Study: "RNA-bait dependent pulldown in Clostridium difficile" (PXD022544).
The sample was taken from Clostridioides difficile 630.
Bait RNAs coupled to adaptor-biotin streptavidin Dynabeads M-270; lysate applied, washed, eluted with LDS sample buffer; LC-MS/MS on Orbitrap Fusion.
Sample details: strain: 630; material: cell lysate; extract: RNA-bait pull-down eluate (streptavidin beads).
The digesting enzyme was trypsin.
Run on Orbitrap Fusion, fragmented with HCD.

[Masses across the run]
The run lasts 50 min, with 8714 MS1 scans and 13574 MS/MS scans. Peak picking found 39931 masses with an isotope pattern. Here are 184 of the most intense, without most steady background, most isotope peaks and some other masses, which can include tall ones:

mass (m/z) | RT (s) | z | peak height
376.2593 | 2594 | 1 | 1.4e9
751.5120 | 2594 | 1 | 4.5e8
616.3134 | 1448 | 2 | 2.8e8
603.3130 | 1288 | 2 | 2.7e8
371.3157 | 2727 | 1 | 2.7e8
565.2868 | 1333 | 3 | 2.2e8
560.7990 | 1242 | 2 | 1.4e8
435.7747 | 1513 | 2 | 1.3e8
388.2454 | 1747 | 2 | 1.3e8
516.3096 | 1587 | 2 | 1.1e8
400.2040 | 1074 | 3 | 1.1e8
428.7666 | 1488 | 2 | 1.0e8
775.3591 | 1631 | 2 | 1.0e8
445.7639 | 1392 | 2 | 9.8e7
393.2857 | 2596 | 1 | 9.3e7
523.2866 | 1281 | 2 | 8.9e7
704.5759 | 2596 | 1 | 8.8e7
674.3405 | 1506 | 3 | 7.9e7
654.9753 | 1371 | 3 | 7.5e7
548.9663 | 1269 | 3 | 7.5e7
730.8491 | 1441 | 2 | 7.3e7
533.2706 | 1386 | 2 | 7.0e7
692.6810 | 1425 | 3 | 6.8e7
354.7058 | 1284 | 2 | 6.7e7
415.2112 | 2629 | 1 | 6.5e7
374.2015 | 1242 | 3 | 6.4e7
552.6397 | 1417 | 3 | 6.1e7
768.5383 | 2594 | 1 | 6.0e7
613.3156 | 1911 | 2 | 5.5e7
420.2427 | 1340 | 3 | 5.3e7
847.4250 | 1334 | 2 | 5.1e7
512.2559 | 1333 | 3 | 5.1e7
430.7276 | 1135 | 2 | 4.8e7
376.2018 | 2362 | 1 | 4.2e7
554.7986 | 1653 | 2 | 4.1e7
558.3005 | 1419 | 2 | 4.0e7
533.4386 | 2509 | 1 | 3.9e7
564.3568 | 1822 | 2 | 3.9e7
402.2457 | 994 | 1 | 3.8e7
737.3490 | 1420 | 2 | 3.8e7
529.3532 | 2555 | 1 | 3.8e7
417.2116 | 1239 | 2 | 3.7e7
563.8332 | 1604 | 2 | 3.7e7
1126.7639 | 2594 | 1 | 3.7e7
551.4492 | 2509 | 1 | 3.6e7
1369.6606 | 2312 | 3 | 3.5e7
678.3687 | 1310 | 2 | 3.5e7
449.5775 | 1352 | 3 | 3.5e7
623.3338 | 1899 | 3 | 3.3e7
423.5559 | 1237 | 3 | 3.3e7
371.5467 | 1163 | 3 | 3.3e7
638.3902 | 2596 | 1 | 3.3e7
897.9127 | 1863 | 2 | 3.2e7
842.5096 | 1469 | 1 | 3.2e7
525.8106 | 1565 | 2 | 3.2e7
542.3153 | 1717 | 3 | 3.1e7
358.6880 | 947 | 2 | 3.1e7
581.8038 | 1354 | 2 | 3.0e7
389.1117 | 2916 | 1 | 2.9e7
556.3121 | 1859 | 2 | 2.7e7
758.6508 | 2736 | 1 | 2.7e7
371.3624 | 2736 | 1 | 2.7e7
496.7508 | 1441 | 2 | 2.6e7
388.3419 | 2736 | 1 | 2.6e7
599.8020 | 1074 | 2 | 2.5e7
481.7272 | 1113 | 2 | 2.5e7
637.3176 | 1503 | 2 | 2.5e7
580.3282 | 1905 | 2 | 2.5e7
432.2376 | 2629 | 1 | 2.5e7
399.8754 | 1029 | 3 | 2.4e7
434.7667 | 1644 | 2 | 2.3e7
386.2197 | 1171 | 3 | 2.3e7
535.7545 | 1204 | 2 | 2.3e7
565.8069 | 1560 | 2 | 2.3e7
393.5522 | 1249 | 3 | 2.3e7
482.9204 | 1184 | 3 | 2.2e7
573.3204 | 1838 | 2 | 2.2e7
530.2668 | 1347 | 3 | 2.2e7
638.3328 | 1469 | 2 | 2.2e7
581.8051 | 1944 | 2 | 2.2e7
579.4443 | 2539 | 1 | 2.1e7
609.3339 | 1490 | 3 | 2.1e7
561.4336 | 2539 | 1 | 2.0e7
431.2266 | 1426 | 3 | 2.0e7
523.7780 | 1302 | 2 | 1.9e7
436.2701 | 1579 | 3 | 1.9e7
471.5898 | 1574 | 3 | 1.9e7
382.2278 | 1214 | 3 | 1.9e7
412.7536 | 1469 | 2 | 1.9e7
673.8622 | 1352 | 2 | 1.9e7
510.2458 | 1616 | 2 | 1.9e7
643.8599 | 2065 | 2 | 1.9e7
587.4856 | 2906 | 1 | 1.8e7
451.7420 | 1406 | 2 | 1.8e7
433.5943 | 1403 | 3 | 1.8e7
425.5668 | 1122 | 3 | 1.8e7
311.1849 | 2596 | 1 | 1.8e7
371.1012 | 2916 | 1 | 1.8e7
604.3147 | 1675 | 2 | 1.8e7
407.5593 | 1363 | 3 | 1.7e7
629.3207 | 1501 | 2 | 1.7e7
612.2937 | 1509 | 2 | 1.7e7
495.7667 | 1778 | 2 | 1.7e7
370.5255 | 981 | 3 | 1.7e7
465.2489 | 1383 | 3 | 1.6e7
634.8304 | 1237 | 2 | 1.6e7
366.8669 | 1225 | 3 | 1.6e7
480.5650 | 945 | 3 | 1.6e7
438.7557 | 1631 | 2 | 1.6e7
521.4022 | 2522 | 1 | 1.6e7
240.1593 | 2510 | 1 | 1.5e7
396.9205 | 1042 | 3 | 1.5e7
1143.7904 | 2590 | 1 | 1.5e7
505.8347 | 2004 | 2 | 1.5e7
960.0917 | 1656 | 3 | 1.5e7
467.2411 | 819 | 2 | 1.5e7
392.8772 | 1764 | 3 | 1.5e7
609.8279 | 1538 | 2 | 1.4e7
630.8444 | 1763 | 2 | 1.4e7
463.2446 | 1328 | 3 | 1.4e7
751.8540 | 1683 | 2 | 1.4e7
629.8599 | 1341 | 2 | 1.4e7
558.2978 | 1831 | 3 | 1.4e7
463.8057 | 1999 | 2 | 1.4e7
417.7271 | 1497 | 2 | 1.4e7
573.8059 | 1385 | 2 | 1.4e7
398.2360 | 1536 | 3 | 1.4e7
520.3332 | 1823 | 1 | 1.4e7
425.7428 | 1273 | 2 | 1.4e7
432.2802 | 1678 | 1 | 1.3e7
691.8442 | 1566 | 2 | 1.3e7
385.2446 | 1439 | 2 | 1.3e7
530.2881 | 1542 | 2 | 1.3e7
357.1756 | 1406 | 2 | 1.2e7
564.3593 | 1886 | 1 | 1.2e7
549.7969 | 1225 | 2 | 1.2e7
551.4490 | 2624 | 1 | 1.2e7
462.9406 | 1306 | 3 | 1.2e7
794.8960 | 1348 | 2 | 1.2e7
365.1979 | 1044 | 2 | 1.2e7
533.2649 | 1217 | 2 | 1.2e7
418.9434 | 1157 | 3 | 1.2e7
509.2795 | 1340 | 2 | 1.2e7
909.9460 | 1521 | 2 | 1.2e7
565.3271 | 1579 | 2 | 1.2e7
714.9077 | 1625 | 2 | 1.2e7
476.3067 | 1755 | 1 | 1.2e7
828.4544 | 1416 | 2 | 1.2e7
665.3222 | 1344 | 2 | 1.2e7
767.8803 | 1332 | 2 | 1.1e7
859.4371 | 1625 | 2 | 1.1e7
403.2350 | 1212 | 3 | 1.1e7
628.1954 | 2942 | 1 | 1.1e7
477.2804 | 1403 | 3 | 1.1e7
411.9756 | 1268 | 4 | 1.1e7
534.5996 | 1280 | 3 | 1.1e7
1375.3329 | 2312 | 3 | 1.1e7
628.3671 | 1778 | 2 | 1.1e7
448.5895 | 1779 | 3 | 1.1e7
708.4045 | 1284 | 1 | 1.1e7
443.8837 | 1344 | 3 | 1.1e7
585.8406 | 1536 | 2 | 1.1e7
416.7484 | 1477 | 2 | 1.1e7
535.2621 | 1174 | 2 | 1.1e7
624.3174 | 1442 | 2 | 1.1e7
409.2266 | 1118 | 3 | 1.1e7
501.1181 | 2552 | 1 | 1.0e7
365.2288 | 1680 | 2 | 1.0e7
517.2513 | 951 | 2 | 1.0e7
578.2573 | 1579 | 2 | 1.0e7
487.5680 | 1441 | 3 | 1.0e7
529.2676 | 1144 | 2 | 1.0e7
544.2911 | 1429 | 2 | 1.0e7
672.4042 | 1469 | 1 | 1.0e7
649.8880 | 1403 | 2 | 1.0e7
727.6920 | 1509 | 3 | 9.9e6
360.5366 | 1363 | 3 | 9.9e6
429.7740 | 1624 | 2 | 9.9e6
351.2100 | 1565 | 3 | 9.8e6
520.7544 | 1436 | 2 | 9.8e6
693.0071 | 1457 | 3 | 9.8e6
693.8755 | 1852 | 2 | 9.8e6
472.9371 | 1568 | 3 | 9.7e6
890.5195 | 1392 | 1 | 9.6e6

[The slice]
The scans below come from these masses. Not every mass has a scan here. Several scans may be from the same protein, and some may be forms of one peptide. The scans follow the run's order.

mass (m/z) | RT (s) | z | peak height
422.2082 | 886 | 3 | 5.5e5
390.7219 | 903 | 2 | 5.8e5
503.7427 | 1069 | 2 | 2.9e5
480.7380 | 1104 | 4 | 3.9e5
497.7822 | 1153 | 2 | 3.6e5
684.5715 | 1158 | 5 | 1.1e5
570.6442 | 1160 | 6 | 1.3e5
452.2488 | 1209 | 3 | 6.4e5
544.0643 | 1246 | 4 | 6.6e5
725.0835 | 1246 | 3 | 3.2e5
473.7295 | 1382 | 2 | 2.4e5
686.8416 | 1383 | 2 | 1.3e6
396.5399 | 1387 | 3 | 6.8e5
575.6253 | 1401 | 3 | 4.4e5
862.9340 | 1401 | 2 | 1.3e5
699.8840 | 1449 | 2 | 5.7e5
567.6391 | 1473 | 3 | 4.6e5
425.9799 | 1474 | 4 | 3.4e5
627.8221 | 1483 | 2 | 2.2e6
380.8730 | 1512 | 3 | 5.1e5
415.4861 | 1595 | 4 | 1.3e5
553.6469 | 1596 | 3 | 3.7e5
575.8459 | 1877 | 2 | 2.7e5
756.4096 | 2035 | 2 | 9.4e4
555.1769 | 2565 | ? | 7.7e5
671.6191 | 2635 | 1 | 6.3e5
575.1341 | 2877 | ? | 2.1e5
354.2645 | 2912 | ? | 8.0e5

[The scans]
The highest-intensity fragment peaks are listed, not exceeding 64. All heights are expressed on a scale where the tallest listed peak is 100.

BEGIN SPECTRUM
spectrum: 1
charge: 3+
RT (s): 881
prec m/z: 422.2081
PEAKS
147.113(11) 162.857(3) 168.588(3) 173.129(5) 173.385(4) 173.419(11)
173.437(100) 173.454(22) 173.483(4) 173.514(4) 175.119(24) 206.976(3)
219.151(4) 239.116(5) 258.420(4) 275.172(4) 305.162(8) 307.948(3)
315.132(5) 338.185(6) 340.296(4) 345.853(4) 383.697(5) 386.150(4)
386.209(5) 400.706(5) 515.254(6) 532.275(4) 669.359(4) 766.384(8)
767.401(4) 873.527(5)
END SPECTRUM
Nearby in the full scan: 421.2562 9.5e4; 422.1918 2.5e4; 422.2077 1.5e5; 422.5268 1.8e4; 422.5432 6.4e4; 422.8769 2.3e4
Leading candidate: HTM(ox)LPHQEGAK
Est. probability: 99%
Source protein: Transglutaminase-like domain-containing protein (CD630_30430, Q184N0)
Fragment annotation: 147.113 y1; 239.116 b2; 275.172 y3; 383.697 y7^2+; 386.150 b3; 532.275 y5; 766.384 y7

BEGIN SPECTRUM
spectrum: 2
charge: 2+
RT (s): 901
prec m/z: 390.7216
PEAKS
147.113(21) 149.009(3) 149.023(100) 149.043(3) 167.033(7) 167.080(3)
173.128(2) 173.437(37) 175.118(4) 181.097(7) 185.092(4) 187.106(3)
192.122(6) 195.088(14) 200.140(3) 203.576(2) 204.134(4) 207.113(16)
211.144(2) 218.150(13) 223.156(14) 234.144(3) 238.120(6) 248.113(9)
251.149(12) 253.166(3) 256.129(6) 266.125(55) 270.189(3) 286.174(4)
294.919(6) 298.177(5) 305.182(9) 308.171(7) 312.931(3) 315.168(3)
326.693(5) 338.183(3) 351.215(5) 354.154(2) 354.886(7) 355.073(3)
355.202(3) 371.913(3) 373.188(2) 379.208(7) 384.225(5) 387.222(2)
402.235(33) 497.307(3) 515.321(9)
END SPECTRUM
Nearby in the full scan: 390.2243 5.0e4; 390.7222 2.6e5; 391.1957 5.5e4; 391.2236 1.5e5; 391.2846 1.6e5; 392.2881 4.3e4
Leading candidate: AGHIPSAK
Est. probability: 99%
Source protein: 3-mercaptopyruvate sulfurtransferase (sseA, Q18C56)
Fragment annotation: 147.113 y1; 200.140 y2-H2O; 218.150 y2; 238.120 internal PSA-H2O; 248.113 b3-H2O; 256.129 internal PSA; 266.125 b3; 298.177 internal IPS; 305.182 y3; 308.171 internal GHI; 326.693 y6^2+; 351.215 a4; 355.202 y7^2+; 379.208 b4; 384.225 y4-H2O; 402.235 y4; 497.307 y5-H2O; 515.321 y5

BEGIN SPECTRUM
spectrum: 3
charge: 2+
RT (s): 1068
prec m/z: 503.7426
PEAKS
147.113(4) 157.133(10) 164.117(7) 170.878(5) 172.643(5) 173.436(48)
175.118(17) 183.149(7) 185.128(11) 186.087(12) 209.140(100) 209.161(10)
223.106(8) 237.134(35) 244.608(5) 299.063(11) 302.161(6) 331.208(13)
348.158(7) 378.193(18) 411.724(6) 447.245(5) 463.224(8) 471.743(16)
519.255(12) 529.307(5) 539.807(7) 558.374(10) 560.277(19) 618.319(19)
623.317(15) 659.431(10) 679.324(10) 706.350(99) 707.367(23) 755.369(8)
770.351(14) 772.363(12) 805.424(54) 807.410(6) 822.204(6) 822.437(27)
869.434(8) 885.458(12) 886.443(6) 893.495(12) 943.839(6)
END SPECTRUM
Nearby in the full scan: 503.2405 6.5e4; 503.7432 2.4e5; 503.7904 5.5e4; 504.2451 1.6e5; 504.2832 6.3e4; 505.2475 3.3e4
Leading candidate: HVM(ox)YEGVR
Est. probability: 99%
Source protein: Transglutaminase-like domain-containing protein (CD630_30430, Q184N0)
Fragment annotation: 175.118 y1; 209.140 a2; 237.134 b2; 331.208 y3; 471.743 p-CH4SO^2+; 623.317 y5; 706.350 y6-CH4SO; 770.351 y6; 805.424 y7-CH4SO

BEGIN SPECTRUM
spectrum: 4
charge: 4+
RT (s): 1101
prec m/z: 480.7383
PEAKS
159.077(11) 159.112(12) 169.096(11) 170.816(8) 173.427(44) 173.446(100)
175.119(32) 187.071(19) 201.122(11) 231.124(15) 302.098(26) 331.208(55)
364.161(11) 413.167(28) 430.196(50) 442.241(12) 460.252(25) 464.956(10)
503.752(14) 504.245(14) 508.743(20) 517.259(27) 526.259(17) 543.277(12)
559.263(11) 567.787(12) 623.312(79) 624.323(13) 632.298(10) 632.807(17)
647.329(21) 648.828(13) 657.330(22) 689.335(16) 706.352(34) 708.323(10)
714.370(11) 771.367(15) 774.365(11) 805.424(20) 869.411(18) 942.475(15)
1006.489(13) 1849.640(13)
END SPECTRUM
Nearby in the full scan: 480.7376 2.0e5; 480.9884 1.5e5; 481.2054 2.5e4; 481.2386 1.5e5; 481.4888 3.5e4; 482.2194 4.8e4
Compared with scan 3, this peptide measures about 913.45 Da heavier. Shared peaks include scan 3's y1, y3 and y5.
Leading candidate: KGEDINEKHVM(ox)YEGVR
Est. probability: 99%
Source protein: Transglutaminase-like domain-containing protein (CD630_30430, Q184N0)
Fragment annotation: 159.077 internal GE-CO; 169.096 b2-NH3; 175.119 y1; 187.071 internal GE; 302.098 internal GED; 331.208 y3; 413.167 b4-NH3; 430.196 b4; 442.241 y4-H2O; 460.252 y4; 503.752 y8^2+; 517.259 b9-H2O^2+; 526.259 b9^2+; 543.277 b5; 567.787 y9^2+; 623.312 y5; 657.330 b6; 689.335 y11^2+; 706.352 y6-CH4SO; 805.424 y7-CH4SO; 869.411 y7; 942.475 y8-CH4SO; 1006.489 y8

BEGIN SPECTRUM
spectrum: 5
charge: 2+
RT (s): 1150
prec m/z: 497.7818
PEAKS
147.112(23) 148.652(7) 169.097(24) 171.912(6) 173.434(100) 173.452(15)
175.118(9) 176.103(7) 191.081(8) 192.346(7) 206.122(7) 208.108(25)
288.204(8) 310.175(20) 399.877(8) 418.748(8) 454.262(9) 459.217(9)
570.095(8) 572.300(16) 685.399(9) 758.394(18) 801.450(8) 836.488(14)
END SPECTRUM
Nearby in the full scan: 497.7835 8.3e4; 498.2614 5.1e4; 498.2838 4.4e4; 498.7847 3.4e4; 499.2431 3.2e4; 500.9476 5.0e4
Leading candidate: SAGKDIIYK
Est. probability: 95%
Source protein: Transglutaminase-like domain-containing protein (CD630_30430, Q184N0)
Fragment annotation: 147.112 y1; 310.175 y2; 418.748 y7^2+; 454.262 y8^2+; 459.217 b5; 572.300 b6; 685.399 b7; 836.488 y7

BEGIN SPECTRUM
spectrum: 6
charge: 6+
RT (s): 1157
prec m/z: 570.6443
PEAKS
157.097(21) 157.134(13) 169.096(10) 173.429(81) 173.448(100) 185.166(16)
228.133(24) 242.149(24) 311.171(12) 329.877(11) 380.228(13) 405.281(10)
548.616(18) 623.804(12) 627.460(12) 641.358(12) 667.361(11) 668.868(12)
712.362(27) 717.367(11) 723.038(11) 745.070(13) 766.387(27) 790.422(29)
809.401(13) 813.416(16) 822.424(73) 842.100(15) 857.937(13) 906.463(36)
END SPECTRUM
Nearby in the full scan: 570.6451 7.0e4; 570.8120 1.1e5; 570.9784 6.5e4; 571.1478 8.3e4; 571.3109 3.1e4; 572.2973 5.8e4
Leading candidate: VGAIVQTVKPEQTQKPAPPGKHTM(ox)LPHQEGAK
Est. probability: 60%
Source protein: Transglutaminase-like domain-containing protein (CD630_30430, Q184N0), if the peptide is right
Fragment annotation: 157.097 b2; 228.133 b3; 242.149 internal GAI; 380.228 internal PPGK; 548.616 y15^3+; 623.804 y11-H2O^2+; 712.362 internal PEQTQK; 766.387 y7; 790.422 y15-CH4SO^2+; 809.401 y22^3+; 813.416 y15-H2O^2+; 822.424 y15^2+; 857.937 y16^2+; 906.463 y17^2+

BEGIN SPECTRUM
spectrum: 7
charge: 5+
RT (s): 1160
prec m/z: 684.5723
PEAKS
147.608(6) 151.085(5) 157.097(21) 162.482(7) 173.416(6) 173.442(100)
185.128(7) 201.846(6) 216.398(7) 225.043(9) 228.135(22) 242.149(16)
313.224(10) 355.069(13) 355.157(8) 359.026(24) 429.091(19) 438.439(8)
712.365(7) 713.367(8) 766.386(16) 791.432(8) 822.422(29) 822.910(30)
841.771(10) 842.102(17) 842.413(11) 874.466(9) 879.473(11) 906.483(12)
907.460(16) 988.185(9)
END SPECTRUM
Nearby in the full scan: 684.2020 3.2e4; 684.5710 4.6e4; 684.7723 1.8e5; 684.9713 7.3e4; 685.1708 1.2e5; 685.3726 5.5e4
Leading candidate: VGAIVQTVKPEQTQKPAPPGKHTM(ox)LPHQEGAK
Est. probability: 60%
Source protein: Transglutaminase-like domain-containing protein (CD630_30430, Q184N0), if the peptide is right
Fragment annotation: 157.097 b2; 228.135 b3; 242.149 internal GAI; 712.365 internal PEQTQK; 766.386 y7; 822.422 y15^2+; 841.771 y23^3+; 842.102 y23^3+ 13C; 879.473 y8

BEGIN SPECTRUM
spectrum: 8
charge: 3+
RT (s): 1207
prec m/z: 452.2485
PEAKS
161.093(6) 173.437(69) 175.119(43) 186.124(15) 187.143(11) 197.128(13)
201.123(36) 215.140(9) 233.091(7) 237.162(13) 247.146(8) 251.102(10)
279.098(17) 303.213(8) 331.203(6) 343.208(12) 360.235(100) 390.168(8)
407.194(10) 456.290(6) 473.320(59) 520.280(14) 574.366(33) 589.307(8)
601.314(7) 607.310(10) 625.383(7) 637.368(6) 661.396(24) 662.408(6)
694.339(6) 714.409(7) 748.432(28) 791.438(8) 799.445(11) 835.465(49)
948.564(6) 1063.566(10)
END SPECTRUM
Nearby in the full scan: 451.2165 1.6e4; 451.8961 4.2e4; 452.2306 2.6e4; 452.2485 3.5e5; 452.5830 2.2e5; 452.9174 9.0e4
Leading candidate: KYDISSSTLGKR
Est. probability: 99%
Source protein: Uncharacterized protein (CD630_32900, Q180D4)
Fragment annotation: 175.119 y1; 186.124 internal GK; 187.143 internal TL-CO; 197.128 internal TL-H2O; 201.123 internal IS; 215.140 internal TL; 237.162 y4^2+; 251.102 internal YD-CO; 279.098 internal YD; 303.213 y2; 331.203 y6^2+; 343.208 y3-NH3; 360.235 y3; 390.168 b3-NH3; 407.194 b3; 456.290 y4-NH3; 473.320 y4; 520.280 b4; 574.366 y5; 589.307 b5-H2O; 607.310 b5; 661.396 y6; 694.339 b6; 748.432 y7; 835.465 y8; 948.564 y9; 1063.566 y10

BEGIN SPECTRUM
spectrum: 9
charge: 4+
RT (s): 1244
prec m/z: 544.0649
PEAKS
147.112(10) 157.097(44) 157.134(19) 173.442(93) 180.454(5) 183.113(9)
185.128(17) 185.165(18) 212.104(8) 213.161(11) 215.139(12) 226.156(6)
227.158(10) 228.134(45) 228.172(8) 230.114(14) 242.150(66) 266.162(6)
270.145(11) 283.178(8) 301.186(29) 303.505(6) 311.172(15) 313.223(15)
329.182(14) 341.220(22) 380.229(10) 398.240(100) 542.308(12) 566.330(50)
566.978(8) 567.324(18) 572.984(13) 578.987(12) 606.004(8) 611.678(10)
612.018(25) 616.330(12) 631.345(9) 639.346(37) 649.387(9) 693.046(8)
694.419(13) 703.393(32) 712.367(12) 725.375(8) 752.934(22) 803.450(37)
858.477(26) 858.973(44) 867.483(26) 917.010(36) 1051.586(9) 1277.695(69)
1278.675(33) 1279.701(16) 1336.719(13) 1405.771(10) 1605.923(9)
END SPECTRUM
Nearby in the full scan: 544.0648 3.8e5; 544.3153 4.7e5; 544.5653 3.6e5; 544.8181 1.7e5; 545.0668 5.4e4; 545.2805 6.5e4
Leading candidate: VGAIVQTVKPEQTQKPAPPGK
Est. probability: 99%
Source protein: Transglutaminase-like domain-containing protein (CD630_30430, Q184N0)
Fragment annotation: 147.112 y1; 157.097 b2; 157.134 internal AI-CO; 185.128 internal AI; 185.165 internal IV-CO; 212.104 internal QT-H2O; 213.161 internal IV; 226.156 internal KP; 228.134 b3; 228.172 internal VK; 230.114 internal QT; 242.150 internal GAI; 283.178 y3-H2O; 301.186 y3; 311.172 internal VQT-H2O; 313.223 a4; 329.182 internal VQT; 341.220 b4; 380.229 y4-H2O; 398.240 y4; 566.330 y6; 611.678 y17^3+; 639.346 y12^2+; 694.419 y7; 703.393 y13^2+; 752.934 y14^2+; 803.450 y15^2+; 858.477 y16-H2O^2+; 858.973 y16-NH3^2+; 867.483 y16^2+; 917.010 y17^2+; 1051.586 y10; 1277.695 y12; 1405.771 y13

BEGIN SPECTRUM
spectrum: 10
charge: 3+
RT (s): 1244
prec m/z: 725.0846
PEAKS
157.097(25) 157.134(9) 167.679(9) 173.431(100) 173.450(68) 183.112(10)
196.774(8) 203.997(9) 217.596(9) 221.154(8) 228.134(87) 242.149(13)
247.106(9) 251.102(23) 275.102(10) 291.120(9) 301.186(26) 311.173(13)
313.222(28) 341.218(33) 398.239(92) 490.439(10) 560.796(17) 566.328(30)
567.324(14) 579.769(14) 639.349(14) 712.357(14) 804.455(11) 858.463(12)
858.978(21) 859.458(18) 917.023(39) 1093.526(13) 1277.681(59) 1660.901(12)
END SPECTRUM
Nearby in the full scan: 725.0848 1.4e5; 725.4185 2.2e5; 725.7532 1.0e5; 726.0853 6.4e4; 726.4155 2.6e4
The same neutral mass as scan 9, in a different charge state and at about the same time. Recurring here: that scan's b2, b3, b4, y3, y4, y6, y12 and y12^2+.
Leading candidate: VGAIVQTVKPEQTQKPAPPGK
Est. probability: 90%
Source protein: Transglutaminase-like domain-containing protein (CD630_30430, Q184N0)
Fragment annotation: 157.097 b2; 228.134 b3; 242.149 internal GAI; 301.186 y3; 313.222 a4; 341.218 b4; 398.239 y4; 566.328 y6; 639.349 y12^2+; 712.357 internal PEQTQK; 804.455 b15^2+; 1277.681 y12

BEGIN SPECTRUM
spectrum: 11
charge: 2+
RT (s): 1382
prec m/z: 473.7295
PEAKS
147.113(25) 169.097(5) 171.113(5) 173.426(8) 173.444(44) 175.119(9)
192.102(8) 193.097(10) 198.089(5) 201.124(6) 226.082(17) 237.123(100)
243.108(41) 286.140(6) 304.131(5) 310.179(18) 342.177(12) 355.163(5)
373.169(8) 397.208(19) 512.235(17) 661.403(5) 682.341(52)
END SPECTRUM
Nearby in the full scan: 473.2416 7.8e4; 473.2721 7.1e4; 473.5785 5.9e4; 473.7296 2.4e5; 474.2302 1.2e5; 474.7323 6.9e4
Leading candidate: TYGIDSYK
Est. probability: 99%
Source protein: 3-mercaptopyruvate sulfurtransferase (sseA, Q18C56)
Fragment annotation: 147.113 y1; 171.113 internal GI; 237.123 a2; 286.140 internal GID; 304.131 b3-H2O; 310.179 y2; 373.169 internal GIDS; 397.208 y3; 512.235 y4; 682.341 y6

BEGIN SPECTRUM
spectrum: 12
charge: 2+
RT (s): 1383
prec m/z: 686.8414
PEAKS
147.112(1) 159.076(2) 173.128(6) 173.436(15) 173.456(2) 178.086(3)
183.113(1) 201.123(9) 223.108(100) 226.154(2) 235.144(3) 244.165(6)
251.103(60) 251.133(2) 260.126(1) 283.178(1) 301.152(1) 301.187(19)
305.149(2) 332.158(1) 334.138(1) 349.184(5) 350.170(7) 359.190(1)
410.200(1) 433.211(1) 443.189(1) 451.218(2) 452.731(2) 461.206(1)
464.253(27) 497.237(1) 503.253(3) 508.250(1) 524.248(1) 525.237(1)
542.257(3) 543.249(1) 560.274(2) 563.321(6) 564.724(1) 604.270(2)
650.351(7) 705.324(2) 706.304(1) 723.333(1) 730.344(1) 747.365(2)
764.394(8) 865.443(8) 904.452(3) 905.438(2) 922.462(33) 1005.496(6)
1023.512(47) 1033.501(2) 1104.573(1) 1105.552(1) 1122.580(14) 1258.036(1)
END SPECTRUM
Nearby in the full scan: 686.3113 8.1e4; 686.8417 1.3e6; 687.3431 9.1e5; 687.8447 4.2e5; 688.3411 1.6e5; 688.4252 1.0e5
Leading candidate: SYVTGTNSVYGPK
Est. probability: 99%
Source protein: Transglutaminase-like domain-containing protein (CD630_30430, Q184N0)
Fragment annotation: 147.112 y1; 159.076 internal TG; 173.128 internal VT-CO; 183.113 internal VT-H2O; 201.123 internal VT; 223.108 a2; 226.154 y2-H2O; 244.165 y2; 251.103 b2; 260.126 internal TGT; 283.178 y3-H2O; 301.152 internal NSV; 301.187 y3; 332.158 b3-H2O; 350.170 b3; 359.190 internal VTGT; 433.211 b4-H2O; 451.218 b4; 452.731 y9-H2O^2+; 464.253 y4; 503.253 y10-H2O^2+; 563.321 y5; 650.351 y6; 705.324 b7-H2O; 706.304 b7-NH3; 723.333 b7; 747.365 y7-NH3; 764.394 y7; 865.443 y8; 904.452 y9-H2O; 905.438 y9-NH3; 922.462 y9; 1005.496 y10-H2O; 1023.512 y10; 1104.573 y11-H2O; 1105.552 y11-NH3; 1122.580 y11

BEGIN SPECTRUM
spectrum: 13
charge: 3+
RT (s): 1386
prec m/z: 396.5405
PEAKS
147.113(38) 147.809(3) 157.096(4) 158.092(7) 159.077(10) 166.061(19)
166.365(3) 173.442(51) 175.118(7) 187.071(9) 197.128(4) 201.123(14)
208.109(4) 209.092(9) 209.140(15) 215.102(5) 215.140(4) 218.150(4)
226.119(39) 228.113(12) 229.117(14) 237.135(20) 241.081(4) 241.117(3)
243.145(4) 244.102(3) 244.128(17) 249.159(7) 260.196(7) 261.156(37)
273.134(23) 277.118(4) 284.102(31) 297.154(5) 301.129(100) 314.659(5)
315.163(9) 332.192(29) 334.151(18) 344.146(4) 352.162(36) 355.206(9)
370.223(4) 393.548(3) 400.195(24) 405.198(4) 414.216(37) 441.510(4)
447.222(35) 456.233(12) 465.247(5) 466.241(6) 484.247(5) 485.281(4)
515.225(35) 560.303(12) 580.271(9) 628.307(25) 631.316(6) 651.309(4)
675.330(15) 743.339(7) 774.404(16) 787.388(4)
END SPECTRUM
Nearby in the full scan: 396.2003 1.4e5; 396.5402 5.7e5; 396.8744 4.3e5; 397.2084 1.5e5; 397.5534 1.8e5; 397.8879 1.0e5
Leading candidate: LYHVDIDANK
Est. probability: 99%
Source protein: Transglutaminase-like domain-containing protein (CD630_30430, Q184N0)
Fragment annotation: 147.113 y1; 243.145 y2-H2O; 244.128 y2-NH3; 249.159 a2; 261.156 y2; 314.659 b5^2+; 315.163 y3-NH3; 332.192 y3; 344.146 internal DID; 352.162 internal HVD; 400.195 internal YHV; 414.216 b3; 447.222 y4; 456.233 y8^2+; 465.247 internal HVDI; 515.225 internal YHVD; 560.303 y5; 628.307 b5; 675.330 y6; 774.404 y7

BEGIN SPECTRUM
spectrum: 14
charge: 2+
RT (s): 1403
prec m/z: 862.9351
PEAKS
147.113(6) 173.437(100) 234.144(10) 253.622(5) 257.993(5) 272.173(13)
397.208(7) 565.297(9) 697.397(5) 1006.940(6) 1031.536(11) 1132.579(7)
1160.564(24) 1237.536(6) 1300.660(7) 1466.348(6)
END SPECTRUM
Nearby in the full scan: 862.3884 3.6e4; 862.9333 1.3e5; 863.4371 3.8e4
Leading candidate: ANERYQGLVEPAYSK
Est. probability: 90%
Source protein: 3-mercaptopyruvate sulfurtransferase (sseA, Q18C56)
Fragment annotation: 147.113 y1; 234.144 y2; 397.208 y3; 565.297 y5; 1031.536 b9; 1132.579 a10; 1160.564 b10

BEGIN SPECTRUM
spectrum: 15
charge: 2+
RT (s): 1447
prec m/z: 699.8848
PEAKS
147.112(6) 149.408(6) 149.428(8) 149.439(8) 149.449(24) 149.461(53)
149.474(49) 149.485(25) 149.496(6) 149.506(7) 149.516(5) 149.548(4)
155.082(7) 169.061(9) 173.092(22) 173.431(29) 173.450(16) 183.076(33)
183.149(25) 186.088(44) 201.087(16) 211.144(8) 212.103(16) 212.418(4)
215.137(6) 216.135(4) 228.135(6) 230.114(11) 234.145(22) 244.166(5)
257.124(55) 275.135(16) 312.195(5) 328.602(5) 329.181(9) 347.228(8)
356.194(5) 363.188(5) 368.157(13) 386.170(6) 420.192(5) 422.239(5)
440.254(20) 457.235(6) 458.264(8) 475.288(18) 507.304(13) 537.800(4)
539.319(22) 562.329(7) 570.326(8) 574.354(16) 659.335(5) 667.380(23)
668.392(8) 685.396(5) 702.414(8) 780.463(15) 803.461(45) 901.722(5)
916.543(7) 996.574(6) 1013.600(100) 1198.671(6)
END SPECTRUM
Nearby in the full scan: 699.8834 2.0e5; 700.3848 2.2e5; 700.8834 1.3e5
Leading candidate: EAGQPITQVQISK
Est. probability: 99%
Source protein: Uncharacterized protein (CD630_32900, Q180D4)
Fragment annotation: 147.112 y1; 173.092 a2; 183.076 b2-H2O; 201.087 b2; 216.135 y2-H2O; 230.114 a3; 234.145 y2; 257.124 internal AGQ; 329.181 internal TQV; 347.228 y3; 356.194 internal QVQ; 368.157 b4-H2O; 386.170 b4; 458.264 y4-NH3; 475.288 y4; 507.304 y9^2+; 539.319 internal PITQV; 562.329 y10-H2O^2+; 574.354 y5; 667.380 internal PITQVQ; 702.414 y6; 803.461 y7; 916.543 y8; 996.574 y9-NH3; 1013.600 y9; 1198.671 y11

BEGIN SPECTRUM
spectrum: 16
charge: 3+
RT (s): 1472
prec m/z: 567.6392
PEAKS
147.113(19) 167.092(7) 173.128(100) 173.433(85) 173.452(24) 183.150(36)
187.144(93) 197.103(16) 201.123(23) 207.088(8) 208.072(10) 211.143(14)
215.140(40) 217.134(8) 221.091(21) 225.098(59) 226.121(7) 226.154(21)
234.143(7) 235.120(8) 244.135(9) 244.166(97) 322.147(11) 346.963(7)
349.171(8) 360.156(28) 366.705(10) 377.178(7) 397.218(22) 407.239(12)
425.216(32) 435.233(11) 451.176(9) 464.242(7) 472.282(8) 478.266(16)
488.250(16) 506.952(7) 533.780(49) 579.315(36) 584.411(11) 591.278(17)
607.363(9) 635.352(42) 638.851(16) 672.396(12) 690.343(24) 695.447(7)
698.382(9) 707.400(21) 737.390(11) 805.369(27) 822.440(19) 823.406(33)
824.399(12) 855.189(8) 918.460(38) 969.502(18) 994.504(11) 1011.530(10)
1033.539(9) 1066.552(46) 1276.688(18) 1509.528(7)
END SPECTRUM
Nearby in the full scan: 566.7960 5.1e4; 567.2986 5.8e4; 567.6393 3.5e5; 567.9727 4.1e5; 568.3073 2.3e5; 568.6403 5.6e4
Leading candidate: SLSHPLPFDKTAYPK
Est. probability: 99%
Source protein: Transglutaminase-like domain-containing protein (CD630_30430, Q184N0)
Fragment annotation: 147.113 y1; 173.128 a2; 183.150 internal PL-CO; 197.103 internal SH-CO; 201.123 b2; 207.088 internal SH-H2O; 211.143 internal PL; 225.098 internal SH; 226.154 y2-H2O; 235.120 internal HP; 244.166 y2; 360.156 internal PFD; 366.705 b7^2+; 397.218 a4; 425.216 b4; 435.233 internal LSHP; 478.266 y4; 488.250 internal PFDK; 533.780 y9^2+; 579.315 y5; 635.352 b6; 638.851 y11^2+; 698.382 y12-H2O^2+; 707.400 y6; 822.440 y7; 969.502 y8; 994.504 b9; 1066.552 y9; 1276.688 y11

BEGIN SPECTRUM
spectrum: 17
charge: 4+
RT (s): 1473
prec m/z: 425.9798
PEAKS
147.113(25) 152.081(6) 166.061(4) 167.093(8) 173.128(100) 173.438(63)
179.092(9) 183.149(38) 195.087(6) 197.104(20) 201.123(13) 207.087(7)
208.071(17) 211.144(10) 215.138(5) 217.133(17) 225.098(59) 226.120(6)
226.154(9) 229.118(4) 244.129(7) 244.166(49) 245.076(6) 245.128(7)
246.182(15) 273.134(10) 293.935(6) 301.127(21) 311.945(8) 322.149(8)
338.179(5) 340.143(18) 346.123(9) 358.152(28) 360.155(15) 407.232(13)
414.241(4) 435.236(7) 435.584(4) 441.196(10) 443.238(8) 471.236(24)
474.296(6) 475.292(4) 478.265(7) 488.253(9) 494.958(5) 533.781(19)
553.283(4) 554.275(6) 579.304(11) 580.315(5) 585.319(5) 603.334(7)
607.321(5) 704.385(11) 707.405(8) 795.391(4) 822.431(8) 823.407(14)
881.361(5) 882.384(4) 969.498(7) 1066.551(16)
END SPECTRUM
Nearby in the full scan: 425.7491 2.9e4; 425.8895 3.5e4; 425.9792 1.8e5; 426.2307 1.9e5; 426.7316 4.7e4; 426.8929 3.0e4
Same neutral mass as scan 16, at another charge and at about the same time. Shared peaks include that scan's y2, y4, y5, y6, y7, y8, y9 and y9^2+.
Leading candidate: SLSHPLPFDKTAYPK
Est. probability: 99%
Source protein: Transglutaminase-like domain-containing protein (CD630_30430, Q184N0)
Fragment annotation: 147.113 y1; 173.128 a2; 201.123 b2; 226.154 y2-H2O; 244.166 y2; 322.149 internal SHP; 338.179 internal LSH; 360.155 internal PFD; 407.232 y3; 435.236 internal LSHP; 478.265 y4; 488.253 internal PFDK; 533.781 y9^2+; 553.283 b10-NH3^2+; 579.304 y5; 707.405 y6; 822.431 y7; 969.498 y8; 1066.551 y9

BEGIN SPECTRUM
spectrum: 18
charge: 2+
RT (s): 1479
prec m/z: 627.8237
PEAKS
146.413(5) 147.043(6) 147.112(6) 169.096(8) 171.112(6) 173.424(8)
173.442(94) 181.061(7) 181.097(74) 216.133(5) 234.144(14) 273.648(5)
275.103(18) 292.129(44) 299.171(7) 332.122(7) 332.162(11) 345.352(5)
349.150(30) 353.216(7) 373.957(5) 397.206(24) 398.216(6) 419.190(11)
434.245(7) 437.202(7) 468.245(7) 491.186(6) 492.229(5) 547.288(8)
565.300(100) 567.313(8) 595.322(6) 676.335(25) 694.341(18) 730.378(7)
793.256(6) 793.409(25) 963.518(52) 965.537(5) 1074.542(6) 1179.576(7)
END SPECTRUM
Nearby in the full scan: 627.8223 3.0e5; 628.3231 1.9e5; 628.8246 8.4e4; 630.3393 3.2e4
Compared with scan 14, this peptide measures about 470.22 Da lighter. The peaks in common include scan 14's y1, y2, y3 and y5.
Leading candidate: YQGLVEPAYSK
Est. probability: 99%
Source protein: 3-mercaptopyruvate sulfurtransferase (sseA, Q18C56)
Fragment annotation: 147.112 y1; 169.096 internal PA; 171.112 internal GL; 216.133 y2-H2O; 234.144 y2; 275.103 b2-NH3; 292.129 b2; 299.171 internal QGL; 332.122 b3-NH3; 332.162 internal PAY; 349.150 b3; 397.206 y3; 419.190 internal PAYS; 468.245 y4; 547.288 y5-H2O; 565.300 y5; 676.335 y6-H2O; 694.341 y6; 793.409 y7; 963.518 y9; 1074.542 y10-NH3

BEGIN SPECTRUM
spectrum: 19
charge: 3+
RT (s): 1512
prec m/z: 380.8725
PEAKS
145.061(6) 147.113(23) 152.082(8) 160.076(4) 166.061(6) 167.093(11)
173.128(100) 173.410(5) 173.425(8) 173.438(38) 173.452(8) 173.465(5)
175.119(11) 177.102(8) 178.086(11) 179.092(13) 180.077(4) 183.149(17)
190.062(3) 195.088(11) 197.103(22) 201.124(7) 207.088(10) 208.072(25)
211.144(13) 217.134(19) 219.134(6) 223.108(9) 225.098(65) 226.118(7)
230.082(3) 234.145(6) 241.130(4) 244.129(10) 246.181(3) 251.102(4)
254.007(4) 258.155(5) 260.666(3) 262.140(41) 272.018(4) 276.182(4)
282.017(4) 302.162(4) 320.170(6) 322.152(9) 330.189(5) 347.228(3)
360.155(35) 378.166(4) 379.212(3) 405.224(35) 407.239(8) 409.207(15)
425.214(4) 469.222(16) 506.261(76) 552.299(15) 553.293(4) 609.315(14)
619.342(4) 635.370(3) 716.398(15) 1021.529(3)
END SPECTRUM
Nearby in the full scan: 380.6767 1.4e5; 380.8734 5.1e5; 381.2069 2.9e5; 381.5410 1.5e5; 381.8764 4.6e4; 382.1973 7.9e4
Relative to scan 17, the neutral mass is about 560.29 Da lighter. Shared peaks include that scan's b2 and y1. Shifted by that mass: scan 17's y7 to 262.140 (y2 here), y8 to 409.207 (y3 here), y9 to 506.261 (y4 here).
Leading candidate: SLSHPLPFDK
Est. probability: 99%
Source protein: Transglutaminase-like domain-containing protein (CD630_30430, Q184N0)
Fragment annotation: 147.113 y1; 173.128 a2; 201.124 b2; 244.129 y2-H2O; 262.140 y2; 322.152 internal SHP; 360.155 internal PFD; 409.207 y3; 425.214 b4; 506.261 y4; 619.342 y5; 716.398 y6

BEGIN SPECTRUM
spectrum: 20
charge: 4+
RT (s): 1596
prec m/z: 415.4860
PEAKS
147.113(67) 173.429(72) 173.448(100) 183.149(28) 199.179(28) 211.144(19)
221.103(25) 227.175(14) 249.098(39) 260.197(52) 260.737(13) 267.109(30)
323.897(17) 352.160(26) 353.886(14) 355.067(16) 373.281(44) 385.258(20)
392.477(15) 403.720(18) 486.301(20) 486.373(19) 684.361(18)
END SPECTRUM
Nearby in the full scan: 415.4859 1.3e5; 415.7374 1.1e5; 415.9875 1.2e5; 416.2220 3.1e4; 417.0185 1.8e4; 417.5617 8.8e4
Leading candidate: EHGGKNPLQDPLILK
Est. probability: 90%
Source protein: 3-mercaptopyruvate sulfurtransferase (sseA, Q18C56)
Fragment annotation: 147.113 y1; 249.098 b2-H2O; 260.197 y2; 267.109 b2; 352.160 b7-NH3^2+; 373.281 y3

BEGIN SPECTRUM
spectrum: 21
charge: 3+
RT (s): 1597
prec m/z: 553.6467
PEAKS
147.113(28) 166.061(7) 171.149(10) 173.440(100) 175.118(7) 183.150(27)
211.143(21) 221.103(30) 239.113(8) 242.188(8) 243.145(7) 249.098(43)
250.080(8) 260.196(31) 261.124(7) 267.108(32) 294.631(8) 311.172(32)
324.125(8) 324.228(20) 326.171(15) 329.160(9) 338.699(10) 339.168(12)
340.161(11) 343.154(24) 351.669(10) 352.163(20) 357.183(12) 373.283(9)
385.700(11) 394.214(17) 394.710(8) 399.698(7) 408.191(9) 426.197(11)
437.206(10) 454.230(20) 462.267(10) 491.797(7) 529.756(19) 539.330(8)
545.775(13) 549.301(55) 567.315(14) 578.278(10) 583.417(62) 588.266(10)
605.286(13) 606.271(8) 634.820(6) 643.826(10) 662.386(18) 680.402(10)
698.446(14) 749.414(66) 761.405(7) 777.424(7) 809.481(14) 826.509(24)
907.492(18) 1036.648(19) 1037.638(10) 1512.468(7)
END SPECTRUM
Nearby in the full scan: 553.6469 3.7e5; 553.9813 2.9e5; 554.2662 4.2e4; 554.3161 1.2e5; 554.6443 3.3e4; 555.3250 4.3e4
Same neutral mass as scan 20, in a different charge state and at about the same time. Shared peaks include scan 20's b2, y1, y2 and y3.
Leading candidate: EHGGKNPLQDPLILK
Est. probability: 99%
Source protein: 3-mercaptopyruvate sulfurtransferase (sseA, Q18C56)
Fragment annotation: 147.113 y1; 239.113 a2; 242.188 y2-H2O; 243.145 internal GGK; 249.098 b2-H2O; 260.196 y2; 267.108 b2; 324.125 b3; 324.228 internal PLI; 326.171 internal DPL; 351.669 b7-H2O^2+; 352.163 b7-NH3^2+; 373.283 y3; 454.230 internal PLQD; 529.756 b10-H2O^2+; 578.278 b11-H2O^2+; 583.417 y5; 605.286 b6-H2O; 606.271 b6-NH3; 634.820 b12-H2O^2+; 643.826 b12^2+; 698.446 y6; 809.481 y7-NH3; 826.509 y7; 1036.648 y9

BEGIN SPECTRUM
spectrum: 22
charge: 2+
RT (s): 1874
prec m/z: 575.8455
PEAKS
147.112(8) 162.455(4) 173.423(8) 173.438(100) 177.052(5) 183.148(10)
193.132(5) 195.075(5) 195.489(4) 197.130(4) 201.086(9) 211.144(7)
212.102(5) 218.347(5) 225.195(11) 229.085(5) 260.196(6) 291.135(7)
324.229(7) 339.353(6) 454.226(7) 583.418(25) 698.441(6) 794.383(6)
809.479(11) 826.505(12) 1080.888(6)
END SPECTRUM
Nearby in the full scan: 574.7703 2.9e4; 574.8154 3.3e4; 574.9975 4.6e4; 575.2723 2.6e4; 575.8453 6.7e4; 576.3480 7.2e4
Compared with scan 21, this peptide measures about 508.24 Da lighter. Recurring here: scan 21's y1, y2, y5, y6 and y7.
Leading candidate: NPLQDPLILK
Est. probability: 99%
Source protein: 3-mercaptopyruvate sulfurtransferase (sseA, Q18C56)
Fragment annotation: 147.112 y1; 195.075 b2-NH3; 212.102 b2; 260.196 y2; 324.229 internal PLI; 454.226 internal PLQD; 583.418 y5; 698.441 y6; 809.479 y7-NH3; 826.505 y7

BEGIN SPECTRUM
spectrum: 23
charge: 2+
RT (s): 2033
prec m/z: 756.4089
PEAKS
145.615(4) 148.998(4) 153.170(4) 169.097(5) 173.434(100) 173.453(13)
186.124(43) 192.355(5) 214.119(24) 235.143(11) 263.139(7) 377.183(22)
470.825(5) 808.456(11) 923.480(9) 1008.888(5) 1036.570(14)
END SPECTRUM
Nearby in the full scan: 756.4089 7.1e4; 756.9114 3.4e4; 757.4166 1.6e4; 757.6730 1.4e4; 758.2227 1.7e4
Leading candidate: NVYVLDGGITSFVK
Est. probability: 90%
Source protein: 3-mercaptopyruvate sulfurtransferase (sseA, Q18C56)
Fragment annotation: 186.124 a2; 214.119 b2; 235.143 internal VY-CO; 263.139 internal VY; 377.183 b3; 808.456 y8; 923.480 y9; 1036.570 y10

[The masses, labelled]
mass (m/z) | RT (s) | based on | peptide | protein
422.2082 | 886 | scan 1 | HTM(ox)LPHQEGAK | Transglutaminase-like domain-containing protein (Q184N0)
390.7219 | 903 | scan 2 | AGHIPSAK | sseA
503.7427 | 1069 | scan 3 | HVM(ox)YEGVR | Transglutaminase-like domain-containing protein (Q184N0)
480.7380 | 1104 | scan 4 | KGEDINEKHVM(ox)YEGVR | Transglutaminase-like domain-containing protein (Q184N0)
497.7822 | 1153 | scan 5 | SAGKDIIYK | Transglutaminase-like domain-containing protein (Q184N0)
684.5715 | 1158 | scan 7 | VGAIVQTVKPEQTQKPAPPGKHTM(ox)LPHQEGAK (uncertain) | Transglutaminase-like domain-containing protein (Q184N0), if the peptide is right
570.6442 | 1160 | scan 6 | VGAIVQTVKPEQTQKPAPPGKHTM(ox)LPHQEGAK (uncertain) | Transglutaminase-like domain-containing protein (Q184N0), if the peptide is right
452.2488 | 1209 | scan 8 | KYDISSSTLGKR | Uncharacterized protein (Q180D4)
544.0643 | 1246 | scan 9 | VGAIVQTVKPEQTQKPAPPGK | Transglutaminase-like domain-containing protein (Q184N0)
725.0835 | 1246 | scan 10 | VGAIVQTVKPEQTQKPAPPGK | Transglutaminase-like domain-containing protein (Q184N0)
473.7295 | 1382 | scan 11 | TYGIDSYK | sseA
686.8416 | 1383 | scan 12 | SYVTGTNSVYGPK | Transglutaminase-like domain-containing protein (Q184N0)
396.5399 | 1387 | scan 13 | LYHVDIDANK | Transglutaminase-like domain-containing protein (Q184N0)
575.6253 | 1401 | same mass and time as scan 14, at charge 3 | ANERYQGLVEPAYSK | sseA
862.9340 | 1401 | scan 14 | ANERYQGLVEPAYSK | sseA
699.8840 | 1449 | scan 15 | EAGQPITQVQISK | Uncharacterized protein (Q180D4)
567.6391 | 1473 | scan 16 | SLSHPLPFDKTAYPK | Transglutaminase-like domain-containing protein (Q184N0)
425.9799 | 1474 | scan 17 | SLSHPLPFDKTAYPK | Transglutaminase-like domain-containing protein (Q184N0)
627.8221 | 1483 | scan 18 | YQGLVEPAYSK | sseA
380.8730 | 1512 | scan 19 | SLSHPLPFDK | Transglutaminase-like domain-containing protein (Q184N0)
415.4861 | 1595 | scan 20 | EHGGKNPLQDPLILK | sseA
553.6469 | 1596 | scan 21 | EHGGKNPLQDPLILK | sseA
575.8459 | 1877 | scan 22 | NPLQDPLILK | sseA
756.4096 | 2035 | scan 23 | NVYVLDGGITSFVK | sseA
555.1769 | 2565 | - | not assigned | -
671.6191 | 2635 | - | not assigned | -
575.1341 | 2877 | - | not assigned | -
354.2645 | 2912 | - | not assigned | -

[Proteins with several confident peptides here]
- Scans 1, 3, 4, 5, 9, 10, 12, 13, 16, 17 and 19: 9 peptides of Transglutaminase-like domain-containing protein (CD630_30430, Q184N0). These scans cover residues 41-53, 159-224 and 232-247 of its 353 residues. Scans 6 and 7 may belong here too.
- Scans 2, 11, 14, 18, 20, 21, 22 and 23: 7 peptides of 3-mercaptopyruvate sulfurtransferase (sseA, Q18C56). These scans cover residues 33-40, 62-76, 115-128 and 178-200 of its 283 residues.
- Scans 8 and 15: 2 peptides of Uncharacterized protein (CD630_32900, Q180D4). These scans cover residues 318-342 of its 349 residues.